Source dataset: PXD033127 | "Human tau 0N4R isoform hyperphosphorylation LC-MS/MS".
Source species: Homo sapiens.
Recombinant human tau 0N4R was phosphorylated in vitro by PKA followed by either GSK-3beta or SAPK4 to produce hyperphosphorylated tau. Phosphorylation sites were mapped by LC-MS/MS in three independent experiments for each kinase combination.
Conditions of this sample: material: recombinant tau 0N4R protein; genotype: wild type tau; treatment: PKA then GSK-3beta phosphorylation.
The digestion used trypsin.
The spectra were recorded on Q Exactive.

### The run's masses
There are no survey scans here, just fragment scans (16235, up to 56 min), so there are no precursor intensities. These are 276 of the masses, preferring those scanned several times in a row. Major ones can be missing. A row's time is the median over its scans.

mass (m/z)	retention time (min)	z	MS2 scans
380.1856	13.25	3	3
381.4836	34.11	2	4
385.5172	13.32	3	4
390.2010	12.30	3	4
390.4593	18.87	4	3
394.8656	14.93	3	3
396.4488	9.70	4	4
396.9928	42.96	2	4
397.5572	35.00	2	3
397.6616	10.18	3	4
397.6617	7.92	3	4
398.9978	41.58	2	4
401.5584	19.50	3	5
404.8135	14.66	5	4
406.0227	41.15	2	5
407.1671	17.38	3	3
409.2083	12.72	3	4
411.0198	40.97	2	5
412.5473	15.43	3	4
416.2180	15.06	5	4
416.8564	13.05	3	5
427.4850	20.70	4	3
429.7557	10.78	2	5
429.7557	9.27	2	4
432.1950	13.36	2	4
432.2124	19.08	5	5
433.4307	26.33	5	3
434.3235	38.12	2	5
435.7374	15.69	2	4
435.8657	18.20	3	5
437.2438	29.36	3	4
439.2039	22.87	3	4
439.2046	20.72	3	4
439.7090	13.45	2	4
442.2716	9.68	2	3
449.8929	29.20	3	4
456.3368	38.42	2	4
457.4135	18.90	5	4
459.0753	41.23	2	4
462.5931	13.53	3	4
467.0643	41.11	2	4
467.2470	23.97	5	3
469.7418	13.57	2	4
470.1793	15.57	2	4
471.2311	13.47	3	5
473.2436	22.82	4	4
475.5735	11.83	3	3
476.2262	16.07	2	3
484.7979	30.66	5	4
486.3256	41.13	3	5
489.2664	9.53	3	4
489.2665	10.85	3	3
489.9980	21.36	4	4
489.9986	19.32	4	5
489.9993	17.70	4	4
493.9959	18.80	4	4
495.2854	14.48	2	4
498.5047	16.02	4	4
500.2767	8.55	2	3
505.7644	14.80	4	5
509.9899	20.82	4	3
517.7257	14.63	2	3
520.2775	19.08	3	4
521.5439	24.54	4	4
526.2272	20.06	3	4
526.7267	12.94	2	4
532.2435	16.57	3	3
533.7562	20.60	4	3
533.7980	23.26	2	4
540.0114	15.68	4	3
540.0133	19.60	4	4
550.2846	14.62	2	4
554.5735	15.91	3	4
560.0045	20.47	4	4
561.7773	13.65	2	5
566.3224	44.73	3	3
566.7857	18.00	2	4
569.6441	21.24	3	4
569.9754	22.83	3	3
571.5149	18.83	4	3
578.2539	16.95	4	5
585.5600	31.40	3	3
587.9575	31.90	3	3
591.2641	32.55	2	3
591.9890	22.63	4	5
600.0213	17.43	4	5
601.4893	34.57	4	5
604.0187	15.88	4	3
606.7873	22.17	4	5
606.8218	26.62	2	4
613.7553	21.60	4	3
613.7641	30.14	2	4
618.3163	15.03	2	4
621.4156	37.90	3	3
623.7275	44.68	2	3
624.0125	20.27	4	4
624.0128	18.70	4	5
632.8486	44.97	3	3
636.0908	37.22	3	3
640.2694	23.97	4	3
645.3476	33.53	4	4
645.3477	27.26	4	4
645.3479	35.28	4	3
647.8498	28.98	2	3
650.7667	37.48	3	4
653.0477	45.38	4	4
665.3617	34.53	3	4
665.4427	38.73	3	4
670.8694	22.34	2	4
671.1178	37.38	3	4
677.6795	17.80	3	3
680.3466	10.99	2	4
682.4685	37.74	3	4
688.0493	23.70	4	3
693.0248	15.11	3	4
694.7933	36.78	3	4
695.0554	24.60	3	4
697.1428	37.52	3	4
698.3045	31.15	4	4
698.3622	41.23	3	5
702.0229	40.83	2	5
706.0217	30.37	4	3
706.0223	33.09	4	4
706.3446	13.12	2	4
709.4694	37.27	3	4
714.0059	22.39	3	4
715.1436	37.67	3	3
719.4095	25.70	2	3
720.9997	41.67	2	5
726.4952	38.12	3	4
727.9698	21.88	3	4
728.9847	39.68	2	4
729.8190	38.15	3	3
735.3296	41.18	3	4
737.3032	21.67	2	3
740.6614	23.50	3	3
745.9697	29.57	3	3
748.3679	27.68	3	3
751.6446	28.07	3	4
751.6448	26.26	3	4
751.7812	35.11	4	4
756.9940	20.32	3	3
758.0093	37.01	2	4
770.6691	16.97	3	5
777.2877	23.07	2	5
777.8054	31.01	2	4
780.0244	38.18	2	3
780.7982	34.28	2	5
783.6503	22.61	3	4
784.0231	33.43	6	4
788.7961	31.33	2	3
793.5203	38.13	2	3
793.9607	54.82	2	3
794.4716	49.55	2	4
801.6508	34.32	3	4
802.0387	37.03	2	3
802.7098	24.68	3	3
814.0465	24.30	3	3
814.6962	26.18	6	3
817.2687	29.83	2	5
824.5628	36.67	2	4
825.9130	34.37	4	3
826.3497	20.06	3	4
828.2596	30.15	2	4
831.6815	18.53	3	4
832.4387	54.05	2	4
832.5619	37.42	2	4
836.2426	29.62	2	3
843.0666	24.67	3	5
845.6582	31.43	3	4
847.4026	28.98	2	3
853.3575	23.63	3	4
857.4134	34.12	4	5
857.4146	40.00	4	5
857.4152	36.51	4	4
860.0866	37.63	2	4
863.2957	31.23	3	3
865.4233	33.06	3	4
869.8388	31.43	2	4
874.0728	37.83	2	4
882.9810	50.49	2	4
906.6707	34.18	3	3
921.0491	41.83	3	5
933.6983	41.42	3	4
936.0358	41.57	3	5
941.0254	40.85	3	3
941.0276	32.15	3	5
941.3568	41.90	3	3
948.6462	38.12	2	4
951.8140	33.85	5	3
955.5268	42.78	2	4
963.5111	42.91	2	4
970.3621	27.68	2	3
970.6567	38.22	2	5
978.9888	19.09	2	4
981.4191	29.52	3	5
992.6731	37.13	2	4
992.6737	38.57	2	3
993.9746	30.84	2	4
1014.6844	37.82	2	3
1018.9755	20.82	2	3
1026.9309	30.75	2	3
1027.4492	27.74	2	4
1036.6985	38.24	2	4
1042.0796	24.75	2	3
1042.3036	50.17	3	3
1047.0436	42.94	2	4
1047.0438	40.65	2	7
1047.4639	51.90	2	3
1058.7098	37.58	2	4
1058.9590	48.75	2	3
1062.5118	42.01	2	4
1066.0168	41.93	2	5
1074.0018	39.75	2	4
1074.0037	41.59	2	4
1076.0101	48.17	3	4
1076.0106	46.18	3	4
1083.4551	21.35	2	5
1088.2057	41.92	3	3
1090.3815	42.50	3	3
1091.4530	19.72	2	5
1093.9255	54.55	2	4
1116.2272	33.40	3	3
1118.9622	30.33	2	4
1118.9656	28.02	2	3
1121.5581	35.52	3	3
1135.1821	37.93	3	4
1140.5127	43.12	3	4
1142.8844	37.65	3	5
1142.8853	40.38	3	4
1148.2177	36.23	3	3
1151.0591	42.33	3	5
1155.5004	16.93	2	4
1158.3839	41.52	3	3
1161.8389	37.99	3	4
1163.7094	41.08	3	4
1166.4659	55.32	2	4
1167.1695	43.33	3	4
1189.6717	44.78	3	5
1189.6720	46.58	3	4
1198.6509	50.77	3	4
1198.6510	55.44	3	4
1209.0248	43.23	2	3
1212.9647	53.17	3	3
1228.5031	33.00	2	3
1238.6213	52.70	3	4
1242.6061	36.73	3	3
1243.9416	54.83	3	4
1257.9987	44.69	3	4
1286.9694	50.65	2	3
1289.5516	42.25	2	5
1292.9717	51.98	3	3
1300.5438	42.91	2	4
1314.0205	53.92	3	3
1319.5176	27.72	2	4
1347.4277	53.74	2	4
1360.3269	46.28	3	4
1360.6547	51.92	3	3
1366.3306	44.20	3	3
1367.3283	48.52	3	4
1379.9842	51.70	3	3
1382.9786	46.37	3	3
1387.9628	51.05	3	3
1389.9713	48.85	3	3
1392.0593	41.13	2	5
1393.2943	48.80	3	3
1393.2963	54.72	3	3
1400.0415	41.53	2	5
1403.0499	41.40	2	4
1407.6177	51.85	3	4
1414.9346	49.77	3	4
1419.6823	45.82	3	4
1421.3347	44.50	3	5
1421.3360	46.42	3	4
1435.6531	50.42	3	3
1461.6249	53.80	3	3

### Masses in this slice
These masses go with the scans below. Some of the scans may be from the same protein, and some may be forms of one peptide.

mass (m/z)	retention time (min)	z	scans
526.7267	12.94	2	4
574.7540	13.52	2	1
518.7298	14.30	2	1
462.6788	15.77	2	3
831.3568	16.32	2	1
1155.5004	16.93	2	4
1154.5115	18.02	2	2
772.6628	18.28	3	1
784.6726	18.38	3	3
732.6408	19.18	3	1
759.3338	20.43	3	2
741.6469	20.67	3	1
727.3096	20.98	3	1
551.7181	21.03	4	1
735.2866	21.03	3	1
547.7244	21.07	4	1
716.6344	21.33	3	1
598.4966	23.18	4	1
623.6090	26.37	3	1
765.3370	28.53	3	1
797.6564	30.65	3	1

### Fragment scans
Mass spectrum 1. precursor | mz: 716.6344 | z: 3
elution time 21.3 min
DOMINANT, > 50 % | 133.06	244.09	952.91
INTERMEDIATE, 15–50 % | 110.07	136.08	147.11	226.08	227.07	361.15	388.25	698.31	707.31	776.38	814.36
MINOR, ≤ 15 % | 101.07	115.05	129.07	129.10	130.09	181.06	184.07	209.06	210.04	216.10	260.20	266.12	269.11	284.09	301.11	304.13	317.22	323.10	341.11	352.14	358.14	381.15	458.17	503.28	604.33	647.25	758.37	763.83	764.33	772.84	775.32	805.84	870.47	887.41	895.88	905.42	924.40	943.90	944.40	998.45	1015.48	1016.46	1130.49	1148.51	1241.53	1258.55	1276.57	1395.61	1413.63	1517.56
Peak assignments: nothing assigned
Sequence: unassigned

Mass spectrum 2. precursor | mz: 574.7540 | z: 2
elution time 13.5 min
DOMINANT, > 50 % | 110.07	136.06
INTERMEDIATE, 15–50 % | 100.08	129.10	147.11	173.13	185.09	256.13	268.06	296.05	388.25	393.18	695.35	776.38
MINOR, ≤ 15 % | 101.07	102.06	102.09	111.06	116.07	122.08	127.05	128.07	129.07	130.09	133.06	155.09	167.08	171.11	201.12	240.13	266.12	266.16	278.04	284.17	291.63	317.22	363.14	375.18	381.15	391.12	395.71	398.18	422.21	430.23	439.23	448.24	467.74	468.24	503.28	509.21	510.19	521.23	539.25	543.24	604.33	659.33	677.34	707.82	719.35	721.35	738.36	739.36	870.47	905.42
Peak assignments:
y1	147.11
y1-H2O	129.10
y8	776.38
y4	388.25
y1-NH3	130.09
y3	317.22
imm E	102.06
y6	604.33
imm Q	101.07
y9	905.42
y7	719.35
y5	503.28
Sequence: DQEGDTDAGLK
ID confidence: 0.99
Protein: Microtubule-associated protein tau (MAPT, P10636)

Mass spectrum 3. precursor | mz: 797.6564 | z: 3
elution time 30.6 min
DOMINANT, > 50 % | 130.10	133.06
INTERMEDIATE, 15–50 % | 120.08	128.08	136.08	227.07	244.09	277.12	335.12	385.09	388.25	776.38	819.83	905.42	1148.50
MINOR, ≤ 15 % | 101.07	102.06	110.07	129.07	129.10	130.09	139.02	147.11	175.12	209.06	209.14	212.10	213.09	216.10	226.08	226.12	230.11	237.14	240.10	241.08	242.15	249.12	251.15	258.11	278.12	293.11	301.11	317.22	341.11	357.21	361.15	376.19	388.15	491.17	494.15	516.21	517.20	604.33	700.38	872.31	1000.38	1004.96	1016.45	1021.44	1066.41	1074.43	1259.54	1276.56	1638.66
Peak assignments:
internal-DAG	244.09
y8	776.38
y4	388.25
imm Y	136.08
y11	1148.50
y9	905.42
imm H	110.07
y1-H2O	129.10
y3	317.22
y6	604.33
y1	147.11
imm Q	101.07
y12	1276.56
internal-DQG	301.11
y10-NH3	1016.45
y12-NH3	1259.54
imm E	102.06
internal-AGL	242.15
b2-H2O	226.12
y1-NH3	130.09
Sequence: KDQGGY[Phospho]TM[Oxidation]HQDQEGDTDAGLK with an M+1 precursor
ID confidence: 0.50
Other possibilities: KDQGGYT[Phospho]M[Oxidation]HQDQEGDTDAGLK with an M+1 precursor (0.40)
Positional isomers that this scan does not fully resolve.
Protein: Microtubule-associated protein tau (MAPT, P10636)

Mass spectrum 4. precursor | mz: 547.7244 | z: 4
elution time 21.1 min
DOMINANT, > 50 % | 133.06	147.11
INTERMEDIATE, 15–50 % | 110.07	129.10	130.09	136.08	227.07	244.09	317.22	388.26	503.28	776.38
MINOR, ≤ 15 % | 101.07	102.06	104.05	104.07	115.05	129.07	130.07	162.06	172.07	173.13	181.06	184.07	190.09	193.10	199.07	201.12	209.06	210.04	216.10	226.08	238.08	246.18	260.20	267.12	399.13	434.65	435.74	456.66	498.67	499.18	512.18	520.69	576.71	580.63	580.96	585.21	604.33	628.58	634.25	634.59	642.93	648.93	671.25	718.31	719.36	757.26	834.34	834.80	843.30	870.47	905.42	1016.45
Peak assignments: nothing assigned
Sequence: none found

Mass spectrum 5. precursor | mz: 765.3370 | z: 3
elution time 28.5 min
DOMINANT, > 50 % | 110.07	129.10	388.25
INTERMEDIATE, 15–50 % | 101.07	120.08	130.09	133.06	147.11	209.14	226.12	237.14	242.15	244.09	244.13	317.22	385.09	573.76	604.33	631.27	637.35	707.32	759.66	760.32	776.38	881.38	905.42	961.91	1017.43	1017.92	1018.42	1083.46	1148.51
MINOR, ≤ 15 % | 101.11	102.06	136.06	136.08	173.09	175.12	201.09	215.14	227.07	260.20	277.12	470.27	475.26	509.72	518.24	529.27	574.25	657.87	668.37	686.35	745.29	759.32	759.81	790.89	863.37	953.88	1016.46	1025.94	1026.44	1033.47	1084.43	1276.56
Relative to scan 2, this peptide measures about 1145.50 Da heavier. The peaks in common include scan 2's y1, y3, y4, y6, y8 and y9.
Peak assignments:
y1-H2O	129.10
imm H	110.07
y4	388.25
y1	147.11
precursor-NH3+++	759.66
y11	1148.51
y20++	1083.46
y8	776.38
b11++	631.27
y3	317.22
y1-NH3	130.09
y19-NH3++	1017.43
b8	881.38
imm Q	101.07
y6	604.33
b2	244.13
y13++	707.32
y18++	961.91
internal-DQ	244.09
y9	905.42
internal-AGL	242.15
b2-H2O	226.12
b9++	509.72
b17++	953.88
y19++ 13C	1026.44
imm Y	136.08
y10	1033.47
y12	1276.56
imm E	102.06
y2	260.20
y19++	1025.94
b13++	759.81
y10-NH3	1016.46
b8-H2O	863.37
a1	101.11
Sequence: KDQGGYTMHQDQEGDTDAGLK
ID confidence: 0.99
Protein: Microtubule-associated protein tau (MAPT, P10636)

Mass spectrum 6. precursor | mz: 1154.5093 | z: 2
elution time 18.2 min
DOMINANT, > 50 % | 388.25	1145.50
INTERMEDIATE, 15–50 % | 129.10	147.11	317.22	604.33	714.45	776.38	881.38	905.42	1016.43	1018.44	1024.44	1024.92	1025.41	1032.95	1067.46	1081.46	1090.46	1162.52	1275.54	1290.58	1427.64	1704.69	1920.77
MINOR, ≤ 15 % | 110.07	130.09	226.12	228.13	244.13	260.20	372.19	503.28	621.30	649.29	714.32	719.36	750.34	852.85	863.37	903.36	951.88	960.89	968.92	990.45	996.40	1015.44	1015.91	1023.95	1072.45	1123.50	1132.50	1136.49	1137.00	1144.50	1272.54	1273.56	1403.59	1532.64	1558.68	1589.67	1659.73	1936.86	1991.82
Peak assignments: nothing assigned
Sequence: no confident match

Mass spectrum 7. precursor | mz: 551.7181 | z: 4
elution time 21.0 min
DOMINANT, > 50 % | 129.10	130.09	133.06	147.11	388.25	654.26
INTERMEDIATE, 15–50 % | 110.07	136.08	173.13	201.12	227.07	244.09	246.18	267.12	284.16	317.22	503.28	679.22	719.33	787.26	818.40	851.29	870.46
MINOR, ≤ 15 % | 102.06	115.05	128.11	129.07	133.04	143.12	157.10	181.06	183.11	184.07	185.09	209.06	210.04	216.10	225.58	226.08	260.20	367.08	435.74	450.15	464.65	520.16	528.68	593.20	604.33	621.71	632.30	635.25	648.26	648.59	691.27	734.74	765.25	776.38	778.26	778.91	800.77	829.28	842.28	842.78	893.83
Peak assignments: nothing assigned
Sequence: unknown

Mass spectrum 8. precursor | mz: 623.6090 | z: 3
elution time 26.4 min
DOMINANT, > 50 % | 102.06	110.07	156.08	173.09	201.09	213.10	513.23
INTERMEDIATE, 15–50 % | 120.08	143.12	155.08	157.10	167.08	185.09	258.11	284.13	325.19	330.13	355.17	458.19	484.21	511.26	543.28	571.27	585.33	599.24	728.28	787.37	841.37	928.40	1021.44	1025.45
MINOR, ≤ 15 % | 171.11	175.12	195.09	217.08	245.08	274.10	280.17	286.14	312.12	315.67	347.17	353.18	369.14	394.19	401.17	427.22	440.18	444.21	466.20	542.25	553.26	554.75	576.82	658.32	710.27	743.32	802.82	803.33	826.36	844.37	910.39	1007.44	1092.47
Peak assignments:
b2	201.09
y1	156.08
a2	173.09
y2	213.10
y10++	513.23
imm H	110.07
imm E	102.06
y7	728.28
y6	599.24
y3	284.13
y4	355.17
b3	330.13
y10	1025.45
y9	928.40
b5	458.19
y8	841.37
internal-PS	185.09
y5	484.21
internal-GI-CO	143.12
b6	571.27
internal-EAG	258.11
internal-PS-H2O	167.08
internal-PS-CO	157.10
a6	543.28
internal-GDT	274.10
y7-H2O	710.27
internal-GI	171.11
y5-H2O	466.20
internal-PSLE	427.22
b9	844.37
internal-PSLED	542.25
internal-IGD	286.14
b4	401.17
internal-DT	217.08
b3-H2O	312.12
internal-ED	245.08
y10-H2O	1007.44
b5-H2O	440.18
b8	743.32
y2-H2O	195.09
b6-H2O	553.26
b9-H2O	826.36
y9-H2O	910.39
y11-H2O++	554.75
Sequence: AEEAGIGDTPSLEDEAAGH
ID confidence: 0.99
Protein: Microtubule-associated protein tau (MAPT, P10636)

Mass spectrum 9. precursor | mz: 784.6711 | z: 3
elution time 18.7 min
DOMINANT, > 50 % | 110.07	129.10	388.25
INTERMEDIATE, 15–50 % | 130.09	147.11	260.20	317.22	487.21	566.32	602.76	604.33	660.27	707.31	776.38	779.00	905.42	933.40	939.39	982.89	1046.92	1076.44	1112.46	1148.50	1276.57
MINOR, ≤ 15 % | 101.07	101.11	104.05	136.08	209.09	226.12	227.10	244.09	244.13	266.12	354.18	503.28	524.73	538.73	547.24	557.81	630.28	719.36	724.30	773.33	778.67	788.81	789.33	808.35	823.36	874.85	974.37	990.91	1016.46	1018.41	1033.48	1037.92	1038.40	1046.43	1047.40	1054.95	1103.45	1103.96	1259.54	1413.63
Peak assignments: nothing assigned
Sequence: no reliable match

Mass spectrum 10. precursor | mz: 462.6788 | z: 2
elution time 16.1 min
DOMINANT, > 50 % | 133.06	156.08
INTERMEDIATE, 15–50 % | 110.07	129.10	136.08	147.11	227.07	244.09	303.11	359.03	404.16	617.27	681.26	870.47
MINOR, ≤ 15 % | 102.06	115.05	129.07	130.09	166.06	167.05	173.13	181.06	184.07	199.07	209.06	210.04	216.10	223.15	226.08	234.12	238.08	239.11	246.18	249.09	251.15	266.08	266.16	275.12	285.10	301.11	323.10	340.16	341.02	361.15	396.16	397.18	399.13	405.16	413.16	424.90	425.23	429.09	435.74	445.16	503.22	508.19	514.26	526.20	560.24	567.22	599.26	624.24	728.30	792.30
Peak assignments:
y1	156.08
imm H	110.07
y6	681.26
y6-CH4SO	617.27
b2	244.09
b2-NH3	227.07
y3	404.16
imm Y	136.08
y2	303.11
y2-CH4SO	239.11
b2-H2O	226.08
y5	624.24
y3-CH4SO	340.16
y2-H2O	285.10
y4	567.22
a2	216.10
y5-CH4SO	560.24
b3	301.11
y7-NH3	792.30
y7-H2O++	396.16
y4-CH4SO	503.22
Sequence: DQGGYTM[Oxidation]H
ID confidence: 0.99
Protein: Microtubule-associated protein tau (MAPT, P10636)

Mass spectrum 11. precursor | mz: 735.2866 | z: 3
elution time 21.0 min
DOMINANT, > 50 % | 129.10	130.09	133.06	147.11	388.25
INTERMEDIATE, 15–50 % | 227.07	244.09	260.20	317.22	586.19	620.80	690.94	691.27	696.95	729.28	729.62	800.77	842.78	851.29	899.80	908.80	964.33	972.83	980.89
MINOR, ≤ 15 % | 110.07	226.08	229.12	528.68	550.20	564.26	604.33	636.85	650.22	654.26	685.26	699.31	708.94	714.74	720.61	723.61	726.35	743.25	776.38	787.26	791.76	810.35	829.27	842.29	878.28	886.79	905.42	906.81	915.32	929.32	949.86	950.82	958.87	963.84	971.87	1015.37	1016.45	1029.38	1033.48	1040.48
Against scan 5, this peptide measures about 90.15 Da lighter. The peaks in common include that scan's y1, y2, y3, y4, y6, y8, y9 and y10. Moved by the same mass, divided by the ion's charge: that scan's b11++ to 586.19 (b10++ here), b13++ to 714.74 (b12++ here), b17++ to 908.80 (b16++ here).
Peak assignments:
y1	147.11
y4	388.25
y1-NH3	130.09
y1-H2O	129.10
b16++	908.80
b18++	972.83
b2	244.09
b10++	586.19
y19+++	696.95
precursor-NH3+++	729.62
y18++	980.89
b15++	851.29
b14++	800.77
y2	260.20
y3	317.22
precursor-H2O+++	729.28
b15-NH3++	842.78
b16-H2O++	899.80
b2-NH3	227.07
b18-NH3++	964.33
y6	604.33
y8	776.38
y18-H2O++	971.87
b18-H2O++	963.84
b15-H2O++	842.29
y18+++	654.26
b11++	650.22
b19++	1029.38
b12++	714.74
imm H	110.07
b2-H2O	226.08
b14-H2O++	791.76
b13++	743.25
y10-NH3	1016.45
y9	905.42
y10	1033.48
Sequence: DQGGYTMHQDQEGDTDAGLK, carrying a calcium ion in place of two protons (+37.947 Da) at an undetermined site
ID confidence: 0.90
Protein: Microtubule-associated protein tau (MAPT, P10636)

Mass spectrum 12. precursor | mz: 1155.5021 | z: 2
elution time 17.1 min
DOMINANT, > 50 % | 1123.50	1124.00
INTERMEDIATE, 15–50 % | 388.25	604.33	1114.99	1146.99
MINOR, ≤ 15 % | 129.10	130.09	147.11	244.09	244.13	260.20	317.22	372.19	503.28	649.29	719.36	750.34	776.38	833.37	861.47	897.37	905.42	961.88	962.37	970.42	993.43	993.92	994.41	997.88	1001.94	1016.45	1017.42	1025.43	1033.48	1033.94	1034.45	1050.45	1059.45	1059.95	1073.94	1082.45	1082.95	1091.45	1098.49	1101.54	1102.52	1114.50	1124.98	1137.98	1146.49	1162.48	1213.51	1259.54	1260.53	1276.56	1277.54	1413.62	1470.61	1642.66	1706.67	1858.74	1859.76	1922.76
Compared with scan 5, this peptide measures about 16.00 Da heavier. Shared peaks include that scan's y2, y3, y4, y6, y8, y9, y10 and y12. Shifted by that mass, divided by the ion's charge: that scan's b8 to 897.37, b17++ to 961.88, y19++ to 1033.94, y20++ to 1091.45.
Peak assignments:
precursor-CH4SO++ 13C	1124.00
precursor-CH4SO++	1123.50
y4	388.25
precursor-NH3++	1146.99
y6	604.33
b9	1034.45
y3	317.22
precursor-H2O++	1146.49
y1-H2O	129.10
y8	776.38
y20-NH3++	1082.95
y19-NH3++	1025.43
y12	1276.56
y10	1033.48
y1	147.11
y10-NH3	1016.45
y20++	1091.45
y13	1413.62
y19++	1033.94
b20++	1082.45
y20-CH4SO++ 13C	1059.95
y5	503.28
b6	649.29
y12-NH3	1259.54
b9-NH3	1017.42
y9	905.42
y19-CH4SO++	1001.94
b15	1706.67
b10-CH4SO	1098.49
y20-CH4SO++	1059.45
b17	1922.76
b17-CH4SO 13C	1859.76
internal-DQ	244.09
b17++	961.88
b7	750.34
y7	719.36
b8-CH4SO	833.37
y2	260.20
b2	244.13
b17-CH4SO	1858.74
b10	1162.48
b8	897.37
b13-CH4SO	1470.61
b3	372.19
y1-NH3	130.09
b20-NH3++	1073.94
Sequence: KDQGGYTM[Oxidation]HQDQEGDTDAGLK
ID confidence: 0.99
Protein: Microtubule-associated protein tau (MAPT, P10636)

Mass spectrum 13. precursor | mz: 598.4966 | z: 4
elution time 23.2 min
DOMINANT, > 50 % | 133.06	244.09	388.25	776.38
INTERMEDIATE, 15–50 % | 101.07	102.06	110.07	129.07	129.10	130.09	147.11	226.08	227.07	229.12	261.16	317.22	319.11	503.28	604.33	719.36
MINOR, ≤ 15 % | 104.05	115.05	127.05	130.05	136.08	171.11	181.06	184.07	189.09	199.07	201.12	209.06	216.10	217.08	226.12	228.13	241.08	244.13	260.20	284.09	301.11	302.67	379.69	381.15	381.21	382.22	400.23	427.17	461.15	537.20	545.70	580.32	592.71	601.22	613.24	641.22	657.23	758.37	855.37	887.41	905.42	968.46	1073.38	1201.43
Peak assignments:
internal-DAG	244.09
y8	776.38
y4	388.25
y6	604.33
y1	147.11
y5	503.28
y1-H2O	129.10
y7	719.36
imm E	102.06
y3	317.22
imm H	110.07
y1-NH3	130.09
imm Q	101.07
y9	905.42
y8-H2O	758.37
y2	260.20
imm M	104.05
y9-H2O	887.41
y8-H2O++	379.69
internal-DQG	301.11
y6++	302.67
internal-HQD	381.15
imm Y	136.08
b2	244.13
b2-H2O	226.12
Sequence: KDQGGYT[Phospho]M[Oxidation]HQDQEGDTDAGLK with an M+1 precursor
ID confidence: 0.70
Other possibilities: KDQGGY[Phospho]TM[Oxidation]HQDQEGDTDAGLK with an M+1 precursor (0.25)
Positional isomers that this scan does not fully resolve.
Protein: Microtubule-associated protein tau (MAPT, P10636)

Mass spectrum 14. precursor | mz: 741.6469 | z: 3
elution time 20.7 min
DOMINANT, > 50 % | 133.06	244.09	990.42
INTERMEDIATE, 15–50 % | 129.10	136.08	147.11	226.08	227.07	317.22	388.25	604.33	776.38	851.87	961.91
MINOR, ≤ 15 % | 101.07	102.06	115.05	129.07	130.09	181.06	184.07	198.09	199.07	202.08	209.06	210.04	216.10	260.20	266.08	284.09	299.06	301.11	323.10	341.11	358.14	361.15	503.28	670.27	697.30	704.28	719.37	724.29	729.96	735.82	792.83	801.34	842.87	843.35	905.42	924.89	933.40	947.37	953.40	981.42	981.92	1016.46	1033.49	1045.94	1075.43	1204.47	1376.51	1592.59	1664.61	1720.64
Compared with scan 11, the neutral mass is about 19.08 Da heavier. The peaks in common include scan 11's y1, y2, y3, y4, y6, y8, y9 and y10. Moved by the same mass, divided by the ion's charge: that scan's y18++ to 990.42.
Peak assignments:
y18++	990.42
b2	244.09
y4	388.25
b2-NH3	227.07
y15++	851.87
y1	147.11
y8	776.38
y3	317.22
imm Y	136.08
y6	604.33
y17++	961.91
b2-H2O	226.08
y1-H2O	129.10
y16++	933.40
y18-NH3++	981.92
y1-NH3	130.09
b3	301.11
y9	905.42
internal-AG	129.07
y14++	801.34
y18-H2O++	981.42
b8	947.37
a2	216.10
y2	260.20
b4-NH3	341.11
internal-GG	115.05
y13++	735.82
y5	503.28
y19-NH3++	1045.94
y15-NH3++	843.35
y10-NH3	1016.46
b3-NH3	284.09
imm Q	101.07
y10	1033.49
y17-NH3++	953.40
b9	1075.43
y16-NH3++	924.89
y15-H2O++	842.87
b4	358.14
imm E	102.06
b15	1720.64
y14-NH3++	792.83
Sequence: DQGGYTMH[Carbamidomethyl]QDQEGDTDAGLK
ID confidence: 0.85
Protein: Microtubule-associated protein tau (MAPT, P10636)

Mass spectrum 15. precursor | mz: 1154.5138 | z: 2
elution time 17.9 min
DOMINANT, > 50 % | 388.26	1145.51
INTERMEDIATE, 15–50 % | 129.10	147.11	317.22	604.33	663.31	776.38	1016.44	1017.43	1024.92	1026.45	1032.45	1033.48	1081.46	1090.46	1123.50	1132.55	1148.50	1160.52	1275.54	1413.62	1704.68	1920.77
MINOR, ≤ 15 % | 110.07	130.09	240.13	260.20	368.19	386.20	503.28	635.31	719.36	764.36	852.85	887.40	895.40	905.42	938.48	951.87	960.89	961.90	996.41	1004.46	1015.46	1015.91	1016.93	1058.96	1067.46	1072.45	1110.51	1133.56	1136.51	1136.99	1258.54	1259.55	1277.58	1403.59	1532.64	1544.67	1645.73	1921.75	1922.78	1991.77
Peak assignments: nothing assigned
Sequence: not identified

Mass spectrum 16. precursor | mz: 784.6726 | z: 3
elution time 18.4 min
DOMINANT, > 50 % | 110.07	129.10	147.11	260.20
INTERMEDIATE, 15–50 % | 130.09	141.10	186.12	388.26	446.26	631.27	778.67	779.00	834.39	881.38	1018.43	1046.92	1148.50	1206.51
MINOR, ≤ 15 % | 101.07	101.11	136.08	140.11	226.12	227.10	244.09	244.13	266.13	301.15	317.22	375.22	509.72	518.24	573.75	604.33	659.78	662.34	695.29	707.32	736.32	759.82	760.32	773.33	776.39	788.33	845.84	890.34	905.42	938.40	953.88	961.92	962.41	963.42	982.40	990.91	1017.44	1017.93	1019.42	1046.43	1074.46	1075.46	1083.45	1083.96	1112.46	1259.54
Peak assignments: nothing assigned
Sequence: no peptide assigned

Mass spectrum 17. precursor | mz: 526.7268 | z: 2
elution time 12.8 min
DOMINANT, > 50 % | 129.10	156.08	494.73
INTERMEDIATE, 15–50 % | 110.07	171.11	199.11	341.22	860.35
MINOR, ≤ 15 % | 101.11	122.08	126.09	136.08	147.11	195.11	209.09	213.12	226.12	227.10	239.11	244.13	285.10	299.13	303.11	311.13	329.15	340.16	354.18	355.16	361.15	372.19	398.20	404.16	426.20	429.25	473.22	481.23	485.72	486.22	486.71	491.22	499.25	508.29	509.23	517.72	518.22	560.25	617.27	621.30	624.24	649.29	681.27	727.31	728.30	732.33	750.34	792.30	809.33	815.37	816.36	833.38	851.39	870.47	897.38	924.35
Against scan 10, the neutral mass is about 128.10 Da heavier. The peaks in common include that scan's y1, y2, y3, y5 and y6. Shifted by that mass: that scan's b2 to 372.19 (b3 here).
Peak assignments:
y1	156.08
precursor-CH4SO++	494.73
imm H	110.07
y8-CH4SO	860.35
y2	303.11
y6	681.27
b2-H2O	226.12
y2-CH4SO	239.11
y8	924.35
b2	244.13
y6-CH4SO	617.27
b8-CH4SO	833.38
a1	101.11
y7-NH3	792.30
y3	404.16
precursor-NH3++	518.22
b7-H2O	732.33
b8	897.38
b7	750.34
imm Y	136.08
b3	372.19
b3-H2O	354.18
b2-NH3	227.10
precursor-H2O++	517.72
y3-CH4SO	340.16
b6	649.29
y2-H2O	285.10
y5	624.24
b3-NH3	355.16
y7	809.33
a6	621.30
y5-CH4SO	560.25
Sequence: KDQGGYTM[Oxidation]H
ID confidence: 0.99
Protein: Microtubule-associated protein tau (MAPT, P10636)

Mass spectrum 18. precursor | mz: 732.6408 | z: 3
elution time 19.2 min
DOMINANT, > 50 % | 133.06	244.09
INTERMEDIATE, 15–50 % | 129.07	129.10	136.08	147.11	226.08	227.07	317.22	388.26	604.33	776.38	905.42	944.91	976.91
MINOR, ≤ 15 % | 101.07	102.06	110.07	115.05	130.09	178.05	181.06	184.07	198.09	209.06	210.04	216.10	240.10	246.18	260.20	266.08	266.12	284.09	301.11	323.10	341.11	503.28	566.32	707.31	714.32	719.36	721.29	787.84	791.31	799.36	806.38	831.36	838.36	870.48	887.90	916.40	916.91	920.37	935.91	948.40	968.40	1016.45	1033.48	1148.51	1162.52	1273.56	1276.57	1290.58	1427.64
Peak assignments: nothing assigned
Sequence: no peptide assigned

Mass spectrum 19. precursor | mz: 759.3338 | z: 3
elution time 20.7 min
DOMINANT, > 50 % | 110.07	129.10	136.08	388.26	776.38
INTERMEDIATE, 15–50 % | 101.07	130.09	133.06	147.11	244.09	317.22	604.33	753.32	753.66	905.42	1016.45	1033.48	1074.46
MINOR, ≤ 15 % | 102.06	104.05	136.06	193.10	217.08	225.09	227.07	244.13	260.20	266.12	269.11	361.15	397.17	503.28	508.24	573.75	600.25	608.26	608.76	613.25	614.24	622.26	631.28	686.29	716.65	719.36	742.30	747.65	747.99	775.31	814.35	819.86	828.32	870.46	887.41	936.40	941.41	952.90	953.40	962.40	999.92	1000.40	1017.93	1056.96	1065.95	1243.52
Relative to scan 5, the neutral mass is about 18.01 Da lighter. Shared peaks include that scan's y1, y2, y3, y4, y6, y8, y9 and y10. Moved by the same mass, divided by the ion's charge: that scan's b11++ to 622.26, y18++ to 952.90.
Peak assignments:
imm Y	136.08
y4	388.26
y8	776.38
imm H	110.07
y1-H2O	129.10
y1	147.11
y9	905.42
y6	604.33
imm Q	101.07
y3	317.22
precursor-NH3+++	753.66
y10-NH3	1016.45
y1-NH3	130.09
internal-DQ	244.09
precursor-H2O+++	753.32
y10	1033.48
b11++	622.26
y5	503.28
imm M	104.05
b12++	686.29
y9-H2O	887.41
internal-MH	269.11
y2	260.20
b11-H2O++	613.25
b2	244.13
y15++	814.35
internal-HQ	266.12
y18++ 13C	953.40
y7	719.36
b13-NH3++	742.30
imm E	102.06
b10++	573.75
b11	1243.52
b15-NH3++	828.32
b6-H2O	631.28
internal-DT	217.08
y10-H2O++	508.24
b19-NH3++	1000.40
y20-NH3++	1065.95
internal-MHQ	397.17
y18++	952.90
Sequence: KDQGGYTMHQD[Dehydrated]QEGDTDAGLK
ID confidence: 0.85
Protein: Microtubule-associated protein tau (MAPT, P10636)

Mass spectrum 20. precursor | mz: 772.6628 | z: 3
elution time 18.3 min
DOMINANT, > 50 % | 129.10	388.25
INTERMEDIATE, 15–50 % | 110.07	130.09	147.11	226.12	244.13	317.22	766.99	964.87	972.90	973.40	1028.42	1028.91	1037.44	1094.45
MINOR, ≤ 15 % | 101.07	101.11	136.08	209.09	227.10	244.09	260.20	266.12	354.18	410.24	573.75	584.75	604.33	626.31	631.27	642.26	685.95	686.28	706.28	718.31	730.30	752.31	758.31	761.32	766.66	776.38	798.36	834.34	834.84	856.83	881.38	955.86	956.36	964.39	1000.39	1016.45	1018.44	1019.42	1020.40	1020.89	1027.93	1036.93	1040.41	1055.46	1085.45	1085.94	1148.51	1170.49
Against scan 5, the neutral mass is about 21.98 Da heavier. The peaks in common include scan 5's b8, b11++, y1, y2, y3, y4, y6 and y8. Shifted by that mass, divided by the ion's charge: scan 5's b17++ to 964.87, y10 to 1055.46, y11 to 1170.49, y13++ to 718.31, y18++ to 972.90.
Peak assignments:
y1-H2O	129.10
y4	388.25
y1	147.11
imm H	110.07
precursor-NH3+++	766.99
y1-NH3	130.09
y20++	1094.45
y18++ 13C	973.40
b17++	964.87
b2	244.13
y3	317.22
y19-NH3++	1028.42
b2-H2O	226.12
y18++	972.90
y19++ 13C	1037.44
y20-NH3++	1085.94
precursor-H2O+++	766.66
a1	101.11
y6	604.33
y2	260.20
y19++	1036.93
y13++	718.31
b8	881.38
y8	776.38
y11	1170.49
b20++	1085.45
b9	1018.44
b11++	631.27
b2-NH3	227.10
b17-NH3++	956.36
imm Q	101.07
b3-H2O	354.18
internal-DQ	244.09
y18-NH3++	964.39
y15++ 13C	834.84
y10	1055.46
y19-H2O++	1027.93
b18++	1000.39
imm Y	136.08
internal-HQ	266.12
b10++	573.75
b15++	856.83
y15++	834.34
b17-H2O++	955.86
Sequence: KDQGGYTMHQDQEGDTDAGLK with a sodium ion in place of a proton (+21.982 Da) (unlocalised)
ID confidence: 0.90
Protein: Microtubule-associated protein tau (MAPT, P10636)

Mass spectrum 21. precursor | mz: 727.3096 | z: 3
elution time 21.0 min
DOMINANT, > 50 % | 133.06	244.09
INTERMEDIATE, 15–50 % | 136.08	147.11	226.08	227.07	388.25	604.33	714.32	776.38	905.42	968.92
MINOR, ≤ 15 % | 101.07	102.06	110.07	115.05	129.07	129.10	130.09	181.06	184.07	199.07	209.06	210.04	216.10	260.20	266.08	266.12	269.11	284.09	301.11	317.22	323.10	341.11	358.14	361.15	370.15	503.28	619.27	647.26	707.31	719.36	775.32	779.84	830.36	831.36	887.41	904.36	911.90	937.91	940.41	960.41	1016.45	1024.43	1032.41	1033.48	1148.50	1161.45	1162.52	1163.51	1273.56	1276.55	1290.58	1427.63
Peak assignments: nothing assigned
Sequence: no reliable match

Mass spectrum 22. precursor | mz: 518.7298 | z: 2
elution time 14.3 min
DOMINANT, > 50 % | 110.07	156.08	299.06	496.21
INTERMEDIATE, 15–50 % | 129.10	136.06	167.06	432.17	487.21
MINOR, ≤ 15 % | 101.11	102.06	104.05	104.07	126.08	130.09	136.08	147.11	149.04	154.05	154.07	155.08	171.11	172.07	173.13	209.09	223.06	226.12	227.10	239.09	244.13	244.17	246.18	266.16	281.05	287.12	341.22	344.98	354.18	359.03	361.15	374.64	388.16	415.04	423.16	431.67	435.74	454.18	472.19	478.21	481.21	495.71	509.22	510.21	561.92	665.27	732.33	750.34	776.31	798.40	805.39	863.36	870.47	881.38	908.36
Compared with scan 17, this peptide measures about 15.99 Da lighter. Shared peaks include scan 17's b2, b7 and y1. Shifted by that mass: that scan's b8 to 881.38, y2 to 287.12, y3 to 388.16, y6 to 665.27, y8 to 908.36.
Peak assignments:
y1	156.08
imm H	110.07
y2	287.12
y8	908.36
y3	388.16
y7-NH3	776.31
y6	665.27
b2-H2O	226.12
a1	101.11
b2	244.13
imm M	104.05
precursor-NH3++	510.21
b7	750.34
b8	881.38
imm Y	136.08
b2-NH3	227.10
b7-H2O	732.33
b3-H2O	354.18
Sequence: KDQGGYTMH
ID confidence: 0.99
Protein: Microtubule-associated protein tau (MAPT, P10636)

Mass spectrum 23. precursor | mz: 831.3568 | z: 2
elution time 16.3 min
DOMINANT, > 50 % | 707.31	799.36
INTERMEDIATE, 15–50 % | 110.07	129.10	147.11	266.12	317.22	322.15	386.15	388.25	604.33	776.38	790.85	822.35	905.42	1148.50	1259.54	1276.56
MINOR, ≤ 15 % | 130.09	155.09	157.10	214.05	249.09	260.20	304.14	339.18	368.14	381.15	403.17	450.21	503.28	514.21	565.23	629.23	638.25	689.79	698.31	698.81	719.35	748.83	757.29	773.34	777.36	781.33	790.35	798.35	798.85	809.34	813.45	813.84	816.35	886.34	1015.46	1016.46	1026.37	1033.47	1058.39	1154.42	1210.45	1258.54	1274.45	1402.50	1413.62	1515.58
Against scan 12, this peptide measures about 648.29 Da lighter. Recurring here: that scan's y5, y6, y7, y8, y9, y10, y12 and y13. Shifted by that mass: scan 12's b8 to 249.09 (b2 here), b9 to 386.15 (b3 here), b15 to 1058.39 (b9 here), b17 to 1274.45 (b11 here).
Peak assignments:
y13++	707.31
precursor-CH4SO++	799.36
y4	388.25
y11	1148.50
imm H	110.07
y1	147.11
y12	1276.56
y3	317.22
y8	776.38
y6	604.33
precursor-H2O++	822.35
y1-H2O	129.10
internal-HQ	266.12
b3-CH4SO	322.15
y12-NH3	1259.54
b3	386.15
y9	905.42
y10	1033.47
y13	1413.62
y1-NH3	130.09
y10-NH3	1016.46
b5	629.23
b4	514.21
y2	260.20
b2	249.09
y13-NH3++	698.81
internal-HQD	381.15
y5	503.28
b6	757.29
b7	886.34
b5-CH4SO	565.23
b11	1274.45
b11-CH4SO	1210.45
y13-H2O++	698.31
b9	1058.39
b4-CH4SO	450.21
b3-H2O	368.14
y7	719.35
b13	1402.50
y12-H2O	1258.54
y10-H2O	1015.46
Sequence: TM[Oxidation]HQDQEGDTDAGLK
ID confidence: 0.99
Protein: Microtubule-associated protein tau (MAPT, P10636)

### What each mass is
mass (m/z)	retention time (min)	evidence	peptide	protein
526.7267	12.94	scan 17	KDQGGYTM[Oxidation]H	MAPT
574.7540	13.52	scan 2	DQEGDTDAGLK	MAPT
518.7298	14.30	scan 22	KDQGGYTMH	MAPT
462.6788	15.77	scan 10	DQGGYTM[Oxidation]H	MAPT
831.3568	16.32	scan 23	TM[Oxidation]HQDQEGDTDAGLK	MAPT
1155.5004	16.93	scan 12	KDQGGYTM[Oxidation]HQDQEGDTDAGLK	MAPT
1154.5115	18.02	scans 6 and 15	not assigned	-
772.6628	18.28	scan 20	KDQGGYTMHQDQEGDTDAGLK plus a sodium ion in place of a proton (+21.982 Da), site not determined	MAPT
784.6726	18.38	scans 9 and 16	not assigned	-
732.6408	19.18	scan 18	not assigned	-
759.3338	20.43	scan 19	KDQGGYTMHQD[Dehydrated]QEGDTDAGLK	MAPT
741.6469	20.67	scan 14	DQGGYTMH[Carbamidomethyl]QDQEGDTDAGLK	MAPT
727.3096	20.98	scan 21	not assigned	-
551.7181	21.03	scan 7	not assigned	-
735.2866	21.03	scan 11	DQGGYTMHQDQEGDTDAGLK with a calcium ion in place of two protons (+37.947 Da) (unlocalised)	MAPT
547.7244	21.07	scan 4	not assigned	-
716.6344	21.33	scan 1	not assigned	-
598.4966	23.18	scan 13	KDQGGYT[Phospho]M[Oxidation]HQDQEGDTDAGLK with an M+1 precursor (site uncertain)	MAPT
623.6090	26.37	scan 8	AEEAGIGDTPSLEDEAAGH	MAPT
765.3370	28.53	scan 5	KDQGGYTMHQDQEGDTDAGLK	MAPT
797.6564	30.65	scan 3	KDQGGY[Phospho]TM[Oxidation]HQDQEGDTDAGLK with an M+1 precursor (site uncertain)	MAPT

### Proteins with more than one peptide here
- Scans 2, 3, 5, 8, 10, 11, 12, 13, 14, 17, 19, 20, 22 and 23: 7 peptides of Microtubule-associated protein tau (MAPT, P10636). These scans cover residues 24-44 and 103-121 of its 758 residues.